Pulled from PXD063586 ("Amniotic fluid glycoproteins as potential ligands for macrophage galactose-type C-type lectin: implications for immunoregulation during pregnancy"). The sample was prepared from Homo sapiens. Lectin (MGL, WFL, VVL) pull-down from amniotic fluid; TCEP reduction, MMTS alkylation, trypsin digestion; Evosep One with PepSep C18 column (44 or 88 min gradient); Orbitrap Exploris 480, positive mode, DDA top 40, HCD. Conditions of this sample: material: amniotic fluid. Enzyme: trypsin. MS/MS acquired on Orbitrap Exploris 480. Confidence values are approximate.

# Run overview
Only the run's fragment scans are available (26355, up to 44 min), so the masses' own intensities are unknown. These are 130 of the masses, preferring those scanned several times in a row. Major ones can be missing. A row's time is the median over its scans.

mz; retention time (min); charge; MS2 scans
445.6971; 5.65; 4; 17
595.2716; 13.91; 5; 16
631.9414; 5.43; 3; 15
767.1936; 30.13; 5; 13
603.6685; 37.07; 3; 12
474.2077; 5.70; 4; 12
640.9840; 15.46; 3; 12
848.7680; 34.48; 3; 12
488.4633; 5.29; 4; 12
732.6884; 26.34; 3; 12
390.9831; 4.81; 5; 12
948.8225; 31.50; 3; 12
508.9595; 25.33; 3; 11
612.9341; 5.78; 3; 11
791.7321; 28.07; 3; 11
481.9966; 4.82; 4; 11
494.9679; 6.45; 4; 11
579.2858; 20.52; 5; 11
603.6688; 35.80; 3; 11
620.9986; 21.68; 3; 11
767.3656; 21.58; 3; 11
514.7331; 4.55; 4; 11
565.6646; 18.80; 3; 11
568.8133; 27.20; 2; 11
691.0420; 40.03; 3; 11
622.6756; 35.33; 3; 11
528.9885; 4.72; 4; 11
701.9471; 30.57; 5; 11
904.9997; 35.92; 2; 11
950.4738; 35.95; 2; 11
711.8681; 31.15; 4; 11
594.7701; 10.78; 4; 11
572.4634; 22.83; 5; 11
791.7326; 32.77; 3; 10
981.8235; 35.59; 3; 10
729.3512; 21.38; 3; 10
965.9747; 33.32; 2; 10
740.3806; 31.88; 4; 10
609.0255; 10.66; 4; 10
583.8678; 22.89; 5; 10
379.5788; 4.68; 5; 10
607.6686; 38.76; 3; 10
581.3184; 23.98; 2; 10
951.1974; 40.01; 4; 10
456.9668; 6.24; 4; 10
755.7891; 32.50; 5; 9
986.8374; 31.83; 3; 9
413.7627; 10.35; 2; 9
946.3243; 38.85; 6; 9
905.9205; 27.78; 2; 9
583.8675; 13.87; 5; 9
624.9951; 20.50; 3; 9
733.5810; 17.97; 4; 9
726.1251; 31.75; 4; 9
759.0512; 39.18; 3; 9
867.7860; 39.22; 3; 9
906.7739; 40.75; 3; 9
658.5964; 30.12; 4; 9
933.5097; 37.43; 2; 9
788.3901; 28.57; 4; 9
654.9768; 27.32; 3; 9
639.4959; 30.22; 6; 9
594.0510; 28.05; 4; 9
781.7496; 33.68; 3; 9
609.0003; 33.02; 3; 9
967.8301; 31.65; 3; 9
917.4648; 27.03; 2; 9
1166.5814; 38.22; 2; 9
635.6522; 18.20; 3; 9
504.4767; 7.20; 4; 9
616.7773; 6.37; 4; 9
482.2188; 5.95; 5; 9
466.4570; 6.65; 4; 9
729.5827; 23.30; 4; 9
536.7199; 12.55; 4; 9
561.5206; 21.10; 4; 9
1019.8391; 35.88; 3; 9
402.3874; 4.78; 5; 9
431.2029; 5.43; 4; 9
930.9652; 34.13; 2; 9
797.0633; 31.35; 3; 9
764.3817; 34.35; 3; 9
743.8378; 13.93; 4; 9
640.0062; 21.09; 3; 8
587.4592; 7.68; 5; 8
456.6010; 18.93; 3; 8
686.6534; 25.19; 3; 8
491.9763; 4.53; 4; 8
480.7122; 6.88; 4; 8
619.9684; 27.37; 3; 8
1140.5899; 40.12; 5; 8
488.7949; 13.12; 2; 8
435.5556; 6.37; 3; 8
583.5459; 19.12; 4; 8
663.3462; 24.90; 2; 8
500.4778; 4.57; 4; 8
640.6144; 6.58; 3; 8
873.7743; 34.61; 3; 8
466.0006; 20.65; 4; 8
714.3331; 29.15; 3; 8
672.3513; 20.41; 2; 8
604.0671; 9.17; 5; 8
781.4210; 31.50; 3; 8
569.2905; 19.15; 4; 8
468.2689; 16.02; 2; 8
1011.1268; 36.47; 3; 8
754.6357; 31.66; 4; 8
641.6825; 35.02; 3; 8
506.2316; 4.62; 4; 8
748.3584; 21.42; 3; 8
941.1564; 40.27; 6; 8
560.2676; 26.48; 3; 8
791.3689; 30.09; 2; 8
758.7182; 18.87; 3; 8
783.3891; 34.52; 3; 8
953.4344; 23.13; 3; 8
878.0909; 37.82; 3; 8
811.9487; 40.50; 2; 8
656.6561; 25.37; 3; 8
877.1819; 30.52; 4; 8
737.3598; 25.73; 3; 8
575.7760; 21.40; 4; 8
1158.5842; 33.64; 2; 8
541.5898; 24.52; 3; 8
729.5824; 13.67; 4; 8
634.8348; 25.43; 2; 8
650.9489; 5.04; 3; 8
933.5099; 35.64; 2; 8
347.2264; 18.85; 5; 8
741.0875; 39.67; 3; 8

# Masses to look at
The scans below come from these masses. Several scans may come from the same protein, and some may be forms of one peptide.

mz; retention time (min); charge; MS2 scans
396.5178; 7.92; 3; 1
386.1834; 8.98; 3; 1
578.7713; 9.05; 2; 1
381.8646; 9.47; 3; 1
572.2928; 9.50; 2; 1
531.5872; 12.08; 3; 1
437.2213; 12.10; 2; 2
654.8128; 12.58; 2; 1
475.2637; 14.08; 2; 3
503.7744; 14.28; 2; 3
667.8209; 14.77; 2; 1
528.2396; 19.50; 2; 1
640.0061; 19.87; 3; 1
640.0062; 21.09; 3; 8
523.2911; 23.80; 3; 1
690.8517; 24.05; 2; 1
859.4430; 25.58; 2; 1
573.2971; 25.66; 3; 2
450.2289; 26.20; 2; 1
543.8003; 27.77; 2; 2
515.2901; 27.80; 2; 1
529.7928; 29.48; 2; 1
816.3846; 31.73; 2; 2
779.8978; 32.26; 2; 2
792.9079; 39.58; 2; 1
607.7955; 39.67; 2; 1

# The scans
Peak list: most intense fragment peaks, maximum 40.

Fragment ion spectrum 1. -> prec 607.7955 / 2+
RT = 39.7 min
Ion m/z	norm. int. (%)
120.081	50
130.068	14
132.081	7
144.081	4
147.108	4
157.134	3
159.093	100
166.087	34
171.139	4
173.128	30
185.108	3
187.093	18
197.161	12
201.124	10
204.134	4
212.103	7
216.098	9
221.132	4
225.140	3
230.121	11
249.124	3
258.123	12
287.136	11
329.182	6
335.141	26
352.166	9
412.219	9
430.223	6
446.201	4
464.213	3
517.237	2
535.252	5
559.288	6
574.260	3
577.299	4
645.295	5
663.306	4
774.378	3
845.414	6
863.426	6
Top hit: SLQTFSQAWF - high
Ion assignments: {"imm. F": 120.081, "imm. W": 159.093, "y1": 166.087, "a2": 173.128, "b2": 201.124, "internal SQ": 216.098, "internal TF": 249.124, "internal AW": 258.123, "internal SQA": 287.136, "b3": 329.182, "y2": 352.166, "b4-H2O": 412.219, "internal QTFS": 464.213, "b5-H2O": 559.288, "b5": 577.299, "b7-H2O": 774.378, "b8-H2O": 845.414, "b8": 863.426}

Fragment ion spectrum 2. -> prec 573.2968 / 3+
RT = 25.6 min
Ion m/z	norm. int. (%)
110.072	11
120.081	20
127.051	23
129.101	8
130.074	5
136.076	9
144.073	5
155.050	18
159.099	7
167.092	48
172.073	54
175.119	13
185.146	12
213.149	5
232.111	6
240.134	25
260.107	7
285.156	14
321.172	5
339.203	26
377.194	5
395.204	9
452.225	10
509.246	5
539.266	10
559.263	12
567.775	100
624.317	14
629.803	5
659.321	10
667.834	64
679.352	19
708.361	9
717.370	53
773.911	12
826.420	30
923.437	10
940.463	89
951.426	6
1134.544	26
Top hit: GNLVSIH[Carbamidomethyl]NFNINYR - fairly high
Ion assignments: {"imm. H": 110.072, "imm. F": 120.081, "imm. Y": 136.076, "b2": 172.073, "y1": 175.119, "b3": 285.156, "internal SIH[Carbamidomethyl]-H2O": 377.194, "internal SIH[Carbamidomethyl]": 395.204, "y3": 452.225, "internal SIH[Carbamidomethyl]N": 509.246, "y8-NH3++": 559.263, "y8++": 567.775, "y9++": 624.317, "y10-NH3++": 659.321, "y10++": 667.834, "y5": 679.352, "y11-H2O++": 708.361, "y11++": 717.370, "y12++": 773.911, "y6": 826.420, "y7-NH3": 923.437, "y7": 940.463, "y8": 1134.544}

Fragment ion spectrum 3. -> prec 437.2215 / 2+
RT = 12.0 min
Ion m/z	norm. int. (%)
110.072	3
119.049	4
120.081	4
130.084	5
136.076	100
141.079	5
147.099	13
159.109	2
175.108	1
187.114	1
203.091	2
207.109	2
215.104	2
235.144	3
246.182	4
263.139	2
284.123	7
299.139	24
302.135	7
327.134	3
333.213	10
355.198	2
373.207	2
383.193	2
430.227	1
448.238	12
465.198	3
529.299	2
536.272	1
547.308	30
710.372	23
Top hit: YYVDSVK - high
Ion assignments: {"y1-NH3": 130.084, "imm. Y": 136.076, "internal VD": 215.104, "internal YV-CO": 235.144, "y2": 246.182, "internal YV": 263.139, "internal VDS-H2O": 284.123, "a2": 299.139, "internal VDS": 302.135, "b2": 327.134, "y3": 333.213, "y4-H2O": 430.227, "y4": 448.238, "internal YVDS": 465.198, "y5-H2O": 529.299, "y5": 547.308, "y6": 710.372}

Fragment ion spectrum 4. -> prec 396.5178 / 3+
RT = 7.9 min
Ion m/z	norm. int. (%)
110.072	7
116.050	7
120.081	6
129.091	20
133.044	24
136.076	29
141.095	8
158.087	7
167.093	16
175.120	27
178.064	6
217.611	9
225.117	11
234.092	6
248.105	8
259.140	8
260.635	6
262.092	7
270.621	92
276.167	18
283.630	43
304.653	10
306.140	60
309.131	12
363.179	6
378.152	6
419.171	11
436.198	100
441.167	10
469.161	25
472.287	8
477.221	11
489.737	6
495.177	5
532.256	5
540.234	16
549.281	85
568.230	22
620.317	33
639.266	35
Top hit: GGH[Carbamidomethyl]C[Carbamidomethyl]VALC[Carbamidomethyl]TR - low; [Carbamidomethyl]-GGHC[Carbamidomethyl]VALC[Carbamidomethyl]TR - very low
Same sequence; the site is what is uncertain.
Ion assignments for the first candidate: {"imm. H": 110.072, "imm. C(cam)": 133.044, "y1": 175.120, "y2-NH3": 259.140, "y2": 276.167, "b3": 309.131, "y3-NH3": 419.171, "y3": 436.198, "a4": 441.167, "b4": 469.161, "y4-NH3": 532.256, "a5": 540.234, "y4": 549.281, "b5": 568.230, "y5": 620.317, "b6": 639.266}

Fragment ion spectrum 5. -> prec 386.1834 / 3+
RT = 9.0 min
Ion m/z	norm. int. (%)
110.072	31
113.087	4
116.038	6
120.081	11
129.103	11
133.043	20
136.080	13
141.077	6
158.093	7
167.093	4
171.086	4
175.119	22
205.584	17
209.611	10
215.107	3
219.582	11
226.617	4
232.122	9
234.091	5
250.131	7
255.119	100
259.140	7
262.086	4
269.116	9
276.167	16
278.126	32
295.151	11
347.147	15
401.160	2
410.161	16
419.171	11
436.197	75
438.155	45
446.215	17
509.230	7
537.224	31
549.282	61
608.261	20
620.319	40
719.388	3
Top hit: [Delta:H(2)C(2)]-GGHC[Carbamidomethyl]VALC[Carbamidomethyl]TR - fairly high
Ion assignments: {"imm. H": 110.072, "imm. C(cam)": 133.043, "y1-NH3": 158.093, "y1": 175.119, "b4++": 219.582, "internal C[Carbamidomethyl]T-CO": 234.091, "a3": 250.131, "y2-NH3": 259.140, "internal C[Carbamidomethyl]T": 262.086, "b5++": 269.116, "y2": 276.167, "b3": 278.126, "a4": 410.161, "y3-NH3": 419.171, "y3": 436.197, "b4": 438.155, "a5": 509.230, "b5": 537.224, "y4": 549.282, "b6": 608.261, "y5": 620.319, "y6": 719.388}

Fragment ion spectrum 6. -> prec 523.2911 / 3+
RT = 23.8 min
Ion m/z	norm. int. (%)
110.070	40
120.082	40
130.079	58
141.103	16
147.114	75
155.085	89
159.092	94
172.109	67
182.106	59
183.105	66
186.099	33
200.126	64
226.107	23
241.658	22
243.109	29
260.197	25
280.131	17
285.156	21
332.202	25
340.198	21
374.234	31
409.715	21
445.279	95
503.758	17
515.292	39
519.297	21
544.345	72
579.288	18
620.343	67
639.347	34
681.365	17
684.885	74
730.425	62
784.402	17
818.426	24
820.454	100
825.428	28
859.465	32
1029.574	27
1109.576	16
Top hit: QAPGK[Carbamidomethyl]GLEWVANIK - medium
Ion assignments: {"y1": 147.114, "imm. W": 159.092, "a2": 172.109, "y2": 260.197, "b3-NH3": 280.131, "internal VAN": 285.156, "internal PGK[Carbamidomethyl]": 340.198, "y4": 445.279, "b9-H2O++": 503.758, "y9++": 515.292, "y5": 544.345, "b6-NH3": 579.288, "internal PGK[Carbamidomethyl]GLE": 639.347, "y12++": 684.885, "y6": 730.425, "y7": 859.465, "y9": 1029.574}

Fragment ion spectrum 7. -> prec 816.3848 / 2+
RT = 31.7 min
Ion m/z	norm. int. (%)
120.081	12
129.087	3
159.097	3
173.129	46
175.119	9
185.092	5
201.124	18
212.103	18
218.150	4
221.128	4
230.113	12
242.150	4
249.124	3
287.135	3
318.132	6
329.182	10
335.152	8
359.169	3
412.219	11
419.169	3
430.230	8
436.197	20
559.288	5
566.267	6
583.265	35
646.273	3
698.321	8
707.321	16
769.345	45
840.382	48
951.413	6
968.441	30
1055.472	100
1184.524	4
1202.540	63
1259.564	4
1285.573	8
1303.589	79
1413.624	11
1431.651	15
Against scan 1, this peptide measures about 417.18 Da heavier. Recurring here: that scan's b2 and b3. Shifted by that mass: scan 1's y1 to 583.265 (y4 here), y2 to 769.345 (y5 here).
Top hit: SLQTFSQAWFTC[Carbamidomethyl]R - high
Ion assignments: {"imm. F": 120.081, "a2": 173.129, "y1": 175.119, "b2": 201.124, "internal QT-H2O": 212.103, "internal TF-CO": 221.128, "internal QT": 230.113, "internal LQ": 242.150, "internal TF": 249.124, "internal SQA": 287.135, "b3": 329.182, "y2": 335.152, "b4-H2O": 412.219, "y3-NH3": 419.169, "b4": 430.230, "y3": 436.197, "b5-H2O": 559.288, "y4": 583.265, "y11-H2O++": 707.321, "y5": 769.345, "y6": 840.382, "y7-NH3": 951.413, "y7": 968.441, "y8": 1055.472, "y9-H2O": 1184.524, "y9": 1202.540, "y10-H2O": 1285.573, "y10": 1303.589, "y11": 1431.651}

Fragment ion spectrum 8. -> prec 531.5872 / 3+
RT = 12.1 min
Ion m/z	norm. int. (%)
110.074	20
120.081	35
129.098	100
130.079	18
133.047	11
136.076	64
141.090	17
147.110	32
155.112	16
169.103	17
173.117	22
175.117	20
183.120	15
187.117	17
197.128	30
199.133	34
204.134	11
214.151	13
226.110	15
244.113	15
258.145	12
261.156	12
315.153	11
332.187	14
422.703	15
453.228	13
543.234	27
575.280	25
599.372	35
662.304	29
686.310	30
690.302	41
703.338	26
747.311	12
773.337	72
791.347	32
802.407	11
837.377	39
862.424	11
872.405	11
Top hit: [Carbamidomethyl]-AHYGGFTVQNEANK - low; AH[Carbamidomethyl]YGGFTVQNEANK - very low
Same sequence; the site is what is uncertain.
Ion assignments for the first candidate: {"imm. H": 110.074, "imm. F": 120.081, "imm. Y": 136.076, "y1": 147.110, "y2": 261.156, "b5": 543.234, "y5": 575.280, "a6": 662.304, "y6-NH3": 686.310, "b6": 690.302, "y6": 703.338, "b7-H2O": 773.337, "b7": 791.347, "y7": 802.407, "b8-H2O": 872.405}

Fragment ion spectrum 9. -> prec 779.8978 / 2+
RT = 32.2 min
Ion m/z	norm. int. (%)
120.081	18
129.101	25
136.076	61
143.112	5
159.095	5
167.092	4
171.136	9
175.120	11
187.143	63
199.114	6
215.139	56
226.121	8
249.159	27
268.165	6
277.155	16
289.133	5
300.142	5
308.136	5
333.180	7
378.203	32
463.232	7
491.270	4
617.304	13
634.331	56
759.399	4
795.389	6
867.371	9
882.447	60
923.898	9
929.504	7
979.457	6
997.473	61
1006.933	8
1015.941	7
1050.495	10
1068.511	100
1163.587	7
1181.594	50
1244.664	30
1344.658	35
Top hit: TLYLADTFPTNFR - high
Ion assignments: {"imm. F": 120.081, "imm. Y": 136.076, "y1": 175.120, "a2": 187.143, "b2": 215.139, "internal LY-CO": 249.159, "internal LY": 277.155, "b3": 378.203, "y5-NH3": 617.304, "y5": 634.331, "y7": 882.447, "y8-H2O": 979.457, "y8": 997.473, "y9-H2O": 1050.495, "y9": 1068.511, "y10-H2O": 1163.587, "y10": 1181.594, "y11": 1344.658}

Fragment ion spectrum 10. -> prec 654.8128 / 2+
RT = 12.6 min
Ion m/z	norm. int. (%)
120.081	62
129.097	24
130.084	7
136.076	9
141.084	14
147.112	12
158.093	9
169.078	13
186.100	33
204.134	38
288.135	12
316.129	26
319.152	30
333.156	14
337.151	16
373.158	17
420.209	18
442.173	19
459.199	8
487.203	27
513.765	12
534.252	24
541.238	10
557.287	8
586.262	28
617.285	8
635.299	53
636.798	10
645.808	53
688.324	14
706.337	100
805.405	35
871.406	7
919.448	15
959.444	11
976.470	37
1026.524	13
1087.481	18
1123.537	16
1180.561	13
Top hit: QGFGNVATNTDGK - high
Ion assignments: {"imm. F": 120.081, "y1-NH3": 130.084, "y1": 147.112, "a2": 158.093, "y2": 204.134, "b3-NH3": 316.129, "b3": 333.156, "y4": 420.209, "y5": 534.252, "b6-NH3": 586.262, "y6-H2O": 617.285, "y6": 635.299, "prec-H2O++": 645.808, "y7-H2O": 688.324, "y7": 706.337, "y8": 805.405, "b9-H2O": 871.406, "y9": 919.448, "y10-NH3": 959.444, "y10": 976.470, "b11-H2O": 1087.481, "y11": 1123.537, "y12": 1180.561}

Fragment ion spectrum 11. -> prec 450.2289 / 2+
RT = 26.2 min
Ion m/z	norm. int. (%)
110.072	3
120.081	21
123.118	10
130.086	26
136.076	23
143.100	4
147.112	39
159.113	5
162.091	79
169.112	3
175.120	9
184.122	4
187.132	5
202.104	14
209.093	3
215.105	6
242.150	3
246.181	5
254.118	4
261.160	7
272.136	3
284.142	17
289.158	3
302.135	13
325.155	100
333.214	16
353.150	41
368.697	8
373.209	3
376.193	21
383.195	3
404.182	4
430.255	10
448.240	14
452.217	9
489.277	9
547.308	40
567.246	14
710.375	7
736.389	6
Compared with scan 3, the neutral mass is about 26.01 Da heavier. Recurring here: scan 3's y2, y3, y4, y5 and y6. Moved by the same mass: scan 3's b2 to 353.150.
Top hit: [Delta:H(2)C(2)]-YYVDSVK - medium
Ion assignments: {"y1-NH3": 130.086, "imm. Y": 136.076, "y1": 147.112, "a1": 162.091, "internal VD": 215.105, "y2": 246.181, "internal VDS": 302.135, "a2": 325.155, "y3": 333.214, "b2": 353.150, "y4": 448.240, "b3": 452.217, "y5": 547.308, "b4": 567.246, "y6": 710.375}

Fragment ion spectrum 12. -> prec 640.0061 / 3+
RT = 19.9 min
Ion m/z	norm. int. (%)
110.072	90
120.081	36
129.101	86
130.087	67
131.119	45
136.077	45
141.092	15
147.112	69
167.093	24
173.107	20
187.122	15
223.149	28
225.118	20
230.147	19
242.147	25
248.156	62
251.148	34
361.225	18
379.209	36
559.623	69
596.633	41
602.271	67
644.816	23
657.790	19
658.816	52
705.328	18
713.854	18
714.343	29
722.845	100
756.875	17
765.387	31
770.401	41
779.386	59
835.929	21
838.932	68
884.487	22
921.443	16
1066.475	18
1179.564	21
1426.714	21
Top hit: no reliable match

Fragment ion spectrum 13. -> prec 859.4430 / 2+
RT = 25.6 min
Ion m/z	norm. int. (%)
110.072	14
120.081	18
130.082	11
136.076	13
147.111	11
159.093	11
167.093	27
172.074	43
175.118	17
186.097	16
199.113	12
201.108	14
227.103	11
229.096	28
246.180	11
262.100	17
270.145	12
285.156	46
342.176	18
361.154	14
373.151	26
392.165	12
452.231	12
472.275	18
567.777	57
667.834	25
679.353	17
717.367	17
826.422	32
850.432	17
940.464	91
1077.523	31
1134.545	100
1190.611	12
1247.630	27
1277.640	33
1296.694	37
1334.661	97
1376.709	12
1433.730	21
Top hit: no peptide assigned

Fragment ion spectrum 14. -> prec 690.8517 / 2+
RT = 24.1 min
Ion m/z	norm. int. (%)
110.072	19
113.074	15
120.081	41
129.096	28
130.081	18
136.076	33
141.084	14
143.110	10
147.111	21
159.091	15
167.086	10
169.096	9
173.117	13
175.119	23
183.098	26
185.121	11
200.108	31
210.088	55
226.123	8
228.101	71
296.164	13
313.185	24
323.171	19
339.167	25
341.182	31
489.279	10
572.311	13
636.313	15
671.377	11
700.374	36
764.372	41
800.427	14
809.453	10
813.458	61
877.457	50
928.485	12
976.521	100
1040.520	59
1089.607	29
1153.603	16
Top hit: [Delta:H(2)C(2)]-NSLYLQM[Oxidation]NSLR - fairly high
Ion assignments: {"imm. Y": 136.076, "y1": 175.119, "b2-H2O": 210.088, "b2": 228.101, "a3": 313.185, "b3-H2O": 323.171, "b3": 341.182, "y4": 489.279, "y5": 636.313, "y6-CH4SO": 700.374, "y6": 764.372, "y7-CH4SO": 813.458, "y7": 877.457, "y8-CH4SO": 976.521, "y8": 1040.520, "y9-CH4SO": 1089.607, "y9": 1153.603}

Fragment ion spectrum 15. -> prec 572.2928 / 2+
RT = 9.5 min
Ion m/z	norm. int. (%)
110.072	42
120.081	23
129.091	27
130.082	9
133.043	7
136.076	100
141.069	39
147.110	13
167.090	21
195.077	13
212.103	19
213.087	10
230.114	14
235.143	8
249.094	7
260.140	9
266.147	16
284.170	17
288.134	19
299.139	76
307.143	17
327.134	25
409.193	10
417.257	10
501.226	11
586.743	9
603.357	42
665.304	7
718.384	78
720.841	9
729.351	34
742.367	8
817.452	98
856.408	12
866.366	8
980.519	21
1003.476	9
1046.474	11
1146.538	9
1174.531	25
Relative to scan 3, the neutral mass is about 270.14 Da heavier. The peaks in common include scan 3's b2. Shifted by that mass: scan 3's y3 to 603.357 (y5 here), y4 to 718.384 (y6 here), y5 to 817.452 (y7 here), y6 to 980.519 (y8 here).
Top hit: YYVDSVK[Carbamidomethyl]GR - medium
Ion assignments: {"imm. Y": 136.076, "a2": 299.139, "b2": 327.134, "y3": 417.257, "y5": 603.357, "y6": 718.384, "y7": 817.452, "y8": 980.519}

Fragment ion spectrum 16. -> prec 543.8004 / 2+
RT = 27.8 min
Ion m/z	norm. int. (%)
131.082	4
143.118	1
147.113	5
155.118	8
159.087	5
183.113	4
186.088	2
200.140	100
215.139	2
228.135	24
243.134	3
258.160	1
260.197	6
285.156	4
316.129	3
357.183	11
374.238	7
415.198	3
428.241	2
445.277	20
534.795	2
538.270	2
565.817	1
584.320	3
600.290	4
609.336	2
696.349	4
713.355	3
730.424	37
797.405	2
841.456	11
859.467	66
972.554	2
Top hit: [Carbamidomethyl]-GLEWVANIK - fairly high
Ion assignments: {"y1": 147.113, "internal AN": 186.088, "a2": 200.140, "internal LE-CO": 215.139, "b2": 228.135, "internal LE": 243.134, "y2": 260.197, "internal VAN": 285.156, "internal EW": 316.129, "y3": 374.238, "internal EWV": 415.198, "y4": 445.277, "prec-H2O++": 534.795, "b6": 713.355, "y6": 730.424, "y7-H2O": 841.456, "y7": 859.467, "y8": 972.554}

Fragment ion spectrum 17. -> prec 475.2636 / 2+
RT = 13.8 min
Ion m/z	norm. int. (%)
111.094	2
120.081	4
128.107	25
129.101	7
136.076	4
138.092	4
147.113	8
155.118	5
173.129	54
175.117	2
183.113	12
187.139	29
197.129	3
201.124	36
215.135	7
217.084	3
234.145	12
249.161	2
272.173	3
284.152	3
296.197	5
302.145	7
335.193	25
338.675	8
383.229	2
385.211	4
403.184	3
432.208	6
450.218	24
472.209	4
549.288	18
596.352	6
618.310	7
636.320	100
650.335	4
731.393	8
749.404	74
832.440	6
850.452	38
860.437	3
Top hit: VTISVDTSK - high
Ion assignments: {"y1-H2O": 129.101, "y1": 147.113, "a2": 173.129, "b2-H2O": 183.113, "b2": 201.124, "internal DT": 217.084, "y2": 234.145, "b3-H2O": 296.197, "y3": 335.193, "b4-H2O": 383.229, "internal SVDT": 403.184, "y4-H2O": 432.208, "y4": 450.218, "y5": 549.288, "y6-H2O": 618.310, "y6": 636.320, "y7-H2O": 731.393, "y7": 749.404, "y8-H2O": 832.440, "y8": 850.452}

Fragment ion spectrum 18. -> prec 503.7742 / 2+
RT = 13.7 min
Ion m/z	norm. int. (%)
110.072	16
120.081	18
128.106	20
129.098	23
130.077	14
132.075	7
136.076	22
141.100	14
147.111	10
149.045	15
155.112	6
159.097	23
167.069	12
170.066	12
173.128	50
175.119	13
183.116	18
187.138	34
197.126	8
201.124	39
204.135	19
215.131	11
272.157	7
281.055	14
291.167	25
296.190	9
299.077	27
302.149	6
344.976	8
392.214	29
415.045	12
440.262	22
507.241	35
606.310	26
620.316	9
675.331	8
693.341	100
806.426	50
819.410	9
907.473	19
Top hit: no peptide assigned

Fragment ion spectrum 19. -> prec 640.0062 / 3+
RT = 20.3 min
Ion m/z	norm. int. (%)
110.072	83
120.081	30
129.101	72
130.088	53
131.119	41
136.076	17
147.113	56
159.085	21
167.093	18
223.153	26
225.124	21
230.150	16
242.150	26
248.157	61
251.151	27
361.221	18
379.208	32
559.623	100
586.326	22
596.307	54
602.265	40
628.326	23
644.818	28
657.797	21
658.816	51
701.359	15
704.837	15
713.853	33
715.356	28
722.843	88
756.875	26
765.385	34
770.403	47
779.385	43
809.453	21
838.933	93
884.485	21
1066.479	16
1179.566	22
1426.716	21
Top hit: not identified

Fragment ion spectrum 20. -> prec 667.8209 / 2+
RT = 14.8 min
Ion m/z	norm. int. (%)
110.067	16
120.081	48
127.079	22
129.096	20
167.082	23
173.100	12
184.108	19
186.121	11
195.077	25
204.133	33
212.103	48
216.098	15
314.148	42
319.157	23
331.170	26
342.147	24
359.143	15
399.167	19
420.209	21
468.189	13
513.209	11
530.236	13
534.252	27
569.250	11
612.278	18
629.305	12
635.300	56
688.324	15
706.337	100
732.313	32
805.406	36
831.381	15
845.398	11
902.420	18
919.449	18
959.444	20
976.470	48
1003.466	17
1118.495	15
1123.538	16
Relative to scan 10, this peptide measures about 26.02 Da heavier. Recurring here: scan 10's y4, y5, y6, y7, y8, y9, y10 and y11.
Top hit: [Delta:H(2)C(2)]-QGFGNVATNTDGK - low
Ion assignments: {"imm. F": 120.081, "a2": 184.108, "b2-NH3": 195.077, "y2": 204.133, "b2": 212.103, "internal TN": 216.098, "b3-NH3": 342.147, "b4-NH3": 399.167, "y4": 420.209, "b5-NH3": 513.209, "b5": 530.236, "y5": 534.252, "b6-NH3": 612.278, "b6": 629.305, "y6": 635.300, "y7-H2O": 688.324, "y7": 706.337, "y8": 805.406, "y9-NH3": 902.420, "y9": 919.449, "y10-NH3": 959.444, "y10": 976.470, "y11": 1123.538}

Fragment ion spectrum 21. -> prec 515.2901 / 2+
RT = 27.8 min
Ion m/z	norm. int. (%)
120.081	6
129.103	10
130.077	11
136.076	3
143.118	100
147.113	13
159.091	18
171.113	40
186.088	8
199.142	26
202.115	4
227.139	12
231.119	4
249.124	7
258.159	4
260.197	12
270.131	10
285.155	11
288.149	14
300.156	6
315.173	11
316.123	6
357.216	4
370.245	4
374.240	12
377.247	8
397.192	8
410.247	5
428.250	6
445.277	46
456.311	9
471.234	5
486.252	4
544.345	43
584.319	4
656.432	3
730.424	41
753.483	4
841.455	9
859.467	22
Against scan 16, the neutral mass is about 57.02 Da lighter. Recurring here: scan 16's y1, y2, y3, y4, y6 and y7. Moved by the same mass: that scan's b2 to 171.113.
Top hit: GLEWVANIK - high
Ion assignments: {"y1-H2O": 129.103, "a2": 143.118, "y1": 147.113, "imm. W": 159.091, "b2": 171.113, "internal AN": 186.088, "y2": 260.197, "internal VAN": 285.155, "b3": 300.156, "y3-NH3": 357.216, "y3": 374.240, "y4-NH3": 428.250, "y4": 445.277, "internal WVAN": 471.234, "y5": 544.345, "y6": 730.424, "y7-H2O": 841.455, "y7": 859.467}

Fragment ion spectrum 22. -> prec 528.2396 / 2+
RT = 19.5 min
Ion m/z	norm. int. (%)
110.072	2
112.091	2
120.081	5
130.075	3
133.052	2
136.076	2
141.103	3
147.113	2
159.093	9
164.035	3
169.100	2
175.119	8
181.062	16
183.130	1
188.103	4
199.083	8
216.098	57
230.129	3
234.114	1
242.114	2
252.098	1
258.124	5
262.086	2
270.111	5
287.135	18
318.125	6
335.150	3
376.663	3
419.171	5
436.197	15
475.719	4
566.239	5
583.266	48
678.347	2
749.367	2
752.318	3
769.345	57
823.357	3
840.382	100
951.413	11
Against scan 7, this peptide measures about 576.29 Da lighter. The peaks in common include scan 7's y1, y2, y3, y4, y5 and y6.
Top hit: SQAWFTC[Carbamidomethyl]R - high
Ion assignments: {"imm. F": 120.081, "imm. W": 159.093, "y1": 175.119, "a2": 188.103, "b2": 216.098, "internal AW-CO": 230.129, "internal AW": 258.124, "internal TC[Carbamidomethyl]": 262.086, "b3-NH3": 270.111, "b3": 287.135, "y2-NH3": 318.125, "y2": 335.150, "y5-NH3++": 376.663, "y3-NH3": 419.171, "y3": 436.197, "y7-H2O++": 475.719, "y4-NH3": 566.239, "y4": 583.266, "y5-NH3": 752.318, "y5": 769.345, "y6-NH3": 823.357, "y6": 840.382, "y7-NH3": 951.413}

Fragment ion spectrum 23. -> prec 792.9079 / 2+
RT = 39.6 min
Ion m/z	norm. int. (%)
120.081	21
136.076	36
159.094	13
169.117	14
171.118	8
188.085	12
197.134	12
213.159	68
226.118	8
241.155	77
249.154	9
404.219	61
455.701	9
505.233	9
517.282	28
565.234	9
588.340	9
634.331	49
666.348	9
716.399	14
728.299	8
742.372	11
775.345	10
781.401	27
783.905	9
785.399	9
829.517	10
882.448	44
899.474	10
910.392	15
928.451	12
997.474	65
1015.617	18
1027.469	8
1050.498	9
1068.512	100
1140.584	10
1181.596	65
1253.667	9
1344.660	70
Compared with scan 9, this peptide measures about 26.02 Da heavier. Recurring here: that scan's y5, y7, y8, y9, y10 and y11. Moved by the same mass: that scan's b2 to 241.155, b3 to 404.219.
Top hit: [Delta:H(2)C(2)]-TLYLADTFPTNFR - medium
Ion assignments: {"imm. F": 120.081, "imm. Y": 136.076, "a2": 213.159, "b2": 241.155, "b3": 404.219, "b5": 588.340, "y5": 634.331, "y6": 781.401, "prec-H2O++": 783.905, "y7": 882.448, "y8": 997.474, "y9-H2O": 1050.498, "y9": 1068.512, "y10": 1181.596, "y11": 1344.660}

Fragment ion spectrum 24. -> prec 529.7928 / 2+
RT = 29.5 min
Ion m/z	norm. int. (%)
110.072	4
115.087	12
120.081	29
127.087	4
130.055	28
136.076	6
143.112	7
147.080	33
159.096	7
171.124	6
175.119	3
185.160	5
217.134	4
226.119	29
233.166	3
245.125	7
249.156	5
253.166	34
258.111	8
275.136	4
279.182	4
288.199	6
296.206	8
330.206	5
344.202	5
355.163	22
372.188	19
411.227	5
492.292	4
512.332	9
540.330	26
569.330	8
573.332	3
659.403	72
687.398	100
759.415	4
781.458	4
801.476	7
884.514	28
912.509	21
Top hit: [Delta:H(2)C(2)]-IRPFFPQQ - fairly high
Ion assignments: {"imm. F": 120.081, "internal PQ": 226.119, "y2-NH3": 258.111, "y2": 275.136, "b2-NH3": 279.182, "b2": 296.206, "b5++": 344.202, "y3-NH3": 355.163, "y3": 372.188, "a4": 512.332, "b4": 540.330, "a5": 659.403, "b5": 687.398, "a7": 884.514, "b7": 912.509}

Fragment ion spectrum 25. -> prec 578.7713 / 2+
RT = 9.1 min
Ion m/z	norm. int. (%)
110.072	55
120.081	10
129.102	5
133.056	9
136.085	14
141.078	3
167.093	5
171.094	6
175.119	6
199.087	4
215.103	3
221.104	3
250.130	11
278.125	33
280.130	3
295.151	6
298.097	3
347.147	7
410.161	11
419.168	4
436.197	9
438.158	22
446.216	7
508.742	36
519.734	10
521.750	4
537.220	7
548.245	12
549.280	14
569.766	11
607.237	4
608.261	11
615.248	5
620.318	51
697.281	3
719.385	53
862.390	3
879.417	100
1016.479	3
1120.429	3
The same neutral mass as scan 5, in a different charge state and at about the same time. Shared peaks include that scan's b4, b5, b6, y1, y3, y4, y5 and y6.
Top hit: [Delta:H(2)C(2)]-GGHC[Carbamidomethyl]VALC[Carbamidomethyl]TR - fairly high
Ion assignments: {"imm. H": 110.072, "y1": 175.119, "a3": 250.130, "b3": 278.125, "internal HC[Carbamidomethyl]": 298.097, "a4": 410.161, "y3-NH3": 419.168, "y3": 436.197, "b4": 438.158, "y8++": 508.742, "b5": 537.220, "y4": 549.280, "prec-H2O++": 569.766, "b6": 608.261, "y5": 620.318, "y6": 719.385, "y7-NH3": 862.390, "y7": 879.417, "y8": 1016.479}

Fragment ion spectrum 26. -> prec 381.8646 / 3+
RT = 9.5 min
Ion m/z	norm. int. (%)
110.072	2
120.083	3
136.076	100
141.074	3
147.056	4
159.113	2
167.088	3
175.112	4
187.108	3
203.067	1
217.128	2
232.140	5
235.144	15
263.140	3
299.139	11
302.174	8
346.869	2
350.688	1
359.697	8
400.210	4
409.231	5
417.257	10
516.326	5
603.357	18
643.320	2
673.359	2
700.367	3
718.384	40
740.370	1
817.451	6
Compared with scan 3, this peptide measures about 270.14 Da heavier. Shifted by that mass: scan 3's y2 to 516.326 (y4 here), y3 to 603.357 (y5 here), y4 to 718.384 (y6 here), y5 to 817.451 (y7 here).
Top hit: YYVDSVK[Carbamidomethyl]GR - medium
Ion assignments: {"imm. Y": 136.076, "internal SV-CO": 159.113, "internal SV": 187.108, "internal DS": 203.067, "y2": 232.140, "internal YV-CO": 235.144, "internal YV": 263.140, "a2": 299.139, "y6-H2O++": 350.688, "y6++": 359.697, "y7++": 409.231, "y3": 417.257, "y4": 516.326, "y5": 603.357, "y6-H2O": 700.367, "y6": 718.384, "y7": 817.451}

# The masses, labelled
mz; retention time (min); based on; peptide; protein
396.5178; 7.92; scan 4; GGH[Carbamidomethyl]C[Carbamidomethyl]VALC[Carbamidomethyl]TR (only a guess); PRG2, if the peptide is right
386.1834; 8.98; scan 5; [Delta:H(2)C(2)]-GGHC[Carbamidomethyl]VALC[Carbamidomethyl]TR; PRG2
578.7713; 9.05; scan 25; [Delta:H(2)C(2)]-GGHC[Carbamidomethyl]VALC[Carbamidomethyl]TR; PRG2
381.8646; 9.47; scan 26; YYVDSVK[Carbamidomethyl]GR (uncertain); IGHV3-7, if the peptide is right
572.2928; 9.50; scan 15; YYVDSVK[Carbamidomethyl]GR (uncertain); IGHV3-7, if the peptide is right
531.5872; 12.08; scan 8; [Carbamidomethyl]-AHYGGFTVQNEANK (uncertain); FGB, if the peptide is right
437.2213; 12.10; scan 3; YYVDSVK; IGHV3-7
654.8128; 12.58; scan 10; QGFGNVATNTDGK; FGB
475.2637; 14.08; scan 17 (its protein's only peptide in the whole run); VTISVDTSK; IGHV4-34 (or a close relative) (rests on one peptide)
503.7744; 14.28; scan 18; unassigned; -
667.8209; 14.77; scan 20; [Delta:H(2)C(2)]-QGFGNVATNTDGK (uncertain); FGB, if the peptide is right
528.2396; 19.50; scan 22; SQAWFTC[Carbamidomethyl]R; PRG2
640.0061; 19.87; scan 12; unassigned; -
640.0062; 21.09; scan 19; unassigned; -
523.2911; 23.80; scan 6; QAPGK[Carbamidomethyl]GLEWVANIK (uncertain); IGHV3-7, if the peptide is right
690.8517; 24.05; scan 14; [Delta:H(2)C(2)]-NSLYLQM[Oxidation]NSLR; IGHV3-7 (or a close relative)
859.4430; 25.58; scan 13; unassigned; -
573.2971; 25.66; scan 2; GNLVSIH[Carbamidomethyl]NFNINYR; PRG2
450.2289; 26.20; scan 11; [Delta:H(2)C(2)]-YYVDSVK (uncertain); IGHV3-7, if the peptide is right
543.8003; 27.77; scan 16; [Carbamidomethyl]-GLEWVANIK; IGHV3-7
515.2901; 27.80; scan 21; GLEWVANIK; IGHV3-7
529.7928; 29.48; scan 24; [Delta:H(2)C(2)]-IRPFFPQQ; FGB
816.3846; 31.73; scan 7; SLQTFSQAWFTC[Carbamidomethyl]R; PRG2
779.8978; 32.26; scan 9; TLYLADTFPTNFR; SERPINA5
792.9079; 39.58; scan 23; [Delta:H(2)C(2)]-TLYLADTFPTNFR (uncertain); SERPINA5, if the peptide is right
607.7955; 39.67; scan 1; SLQTFSQAWF; PRG2

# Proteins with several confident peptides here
- Scans 1, 2, 5, 7, 22 and 25: 5 peptides of Bone marrow proteoglycan (PRG2, P13727). These scans cover residues 114-126, 131-144 and 194-203 of its 222 residues. Scan 4 may belong here too.
- Scans 3, 14, 16 and 21: 3 peptides of Immunoglobulin heavy variable 3-7 (IGHV3-7, P01780). These scans cover residues 63-71, 78-84 and 96-106 of its 117 residues. 1 of the peptides could also come from a close relative. Scans 6, 11, 15 and 26 may belong here too.
- Scans 10 and 24: 2 peptides of Fibrinogen beta chain (FGB, P02675). These scans cover residues 301-313 and 484-491 of its 491 residues. Scans 8 and 20 may belong here too.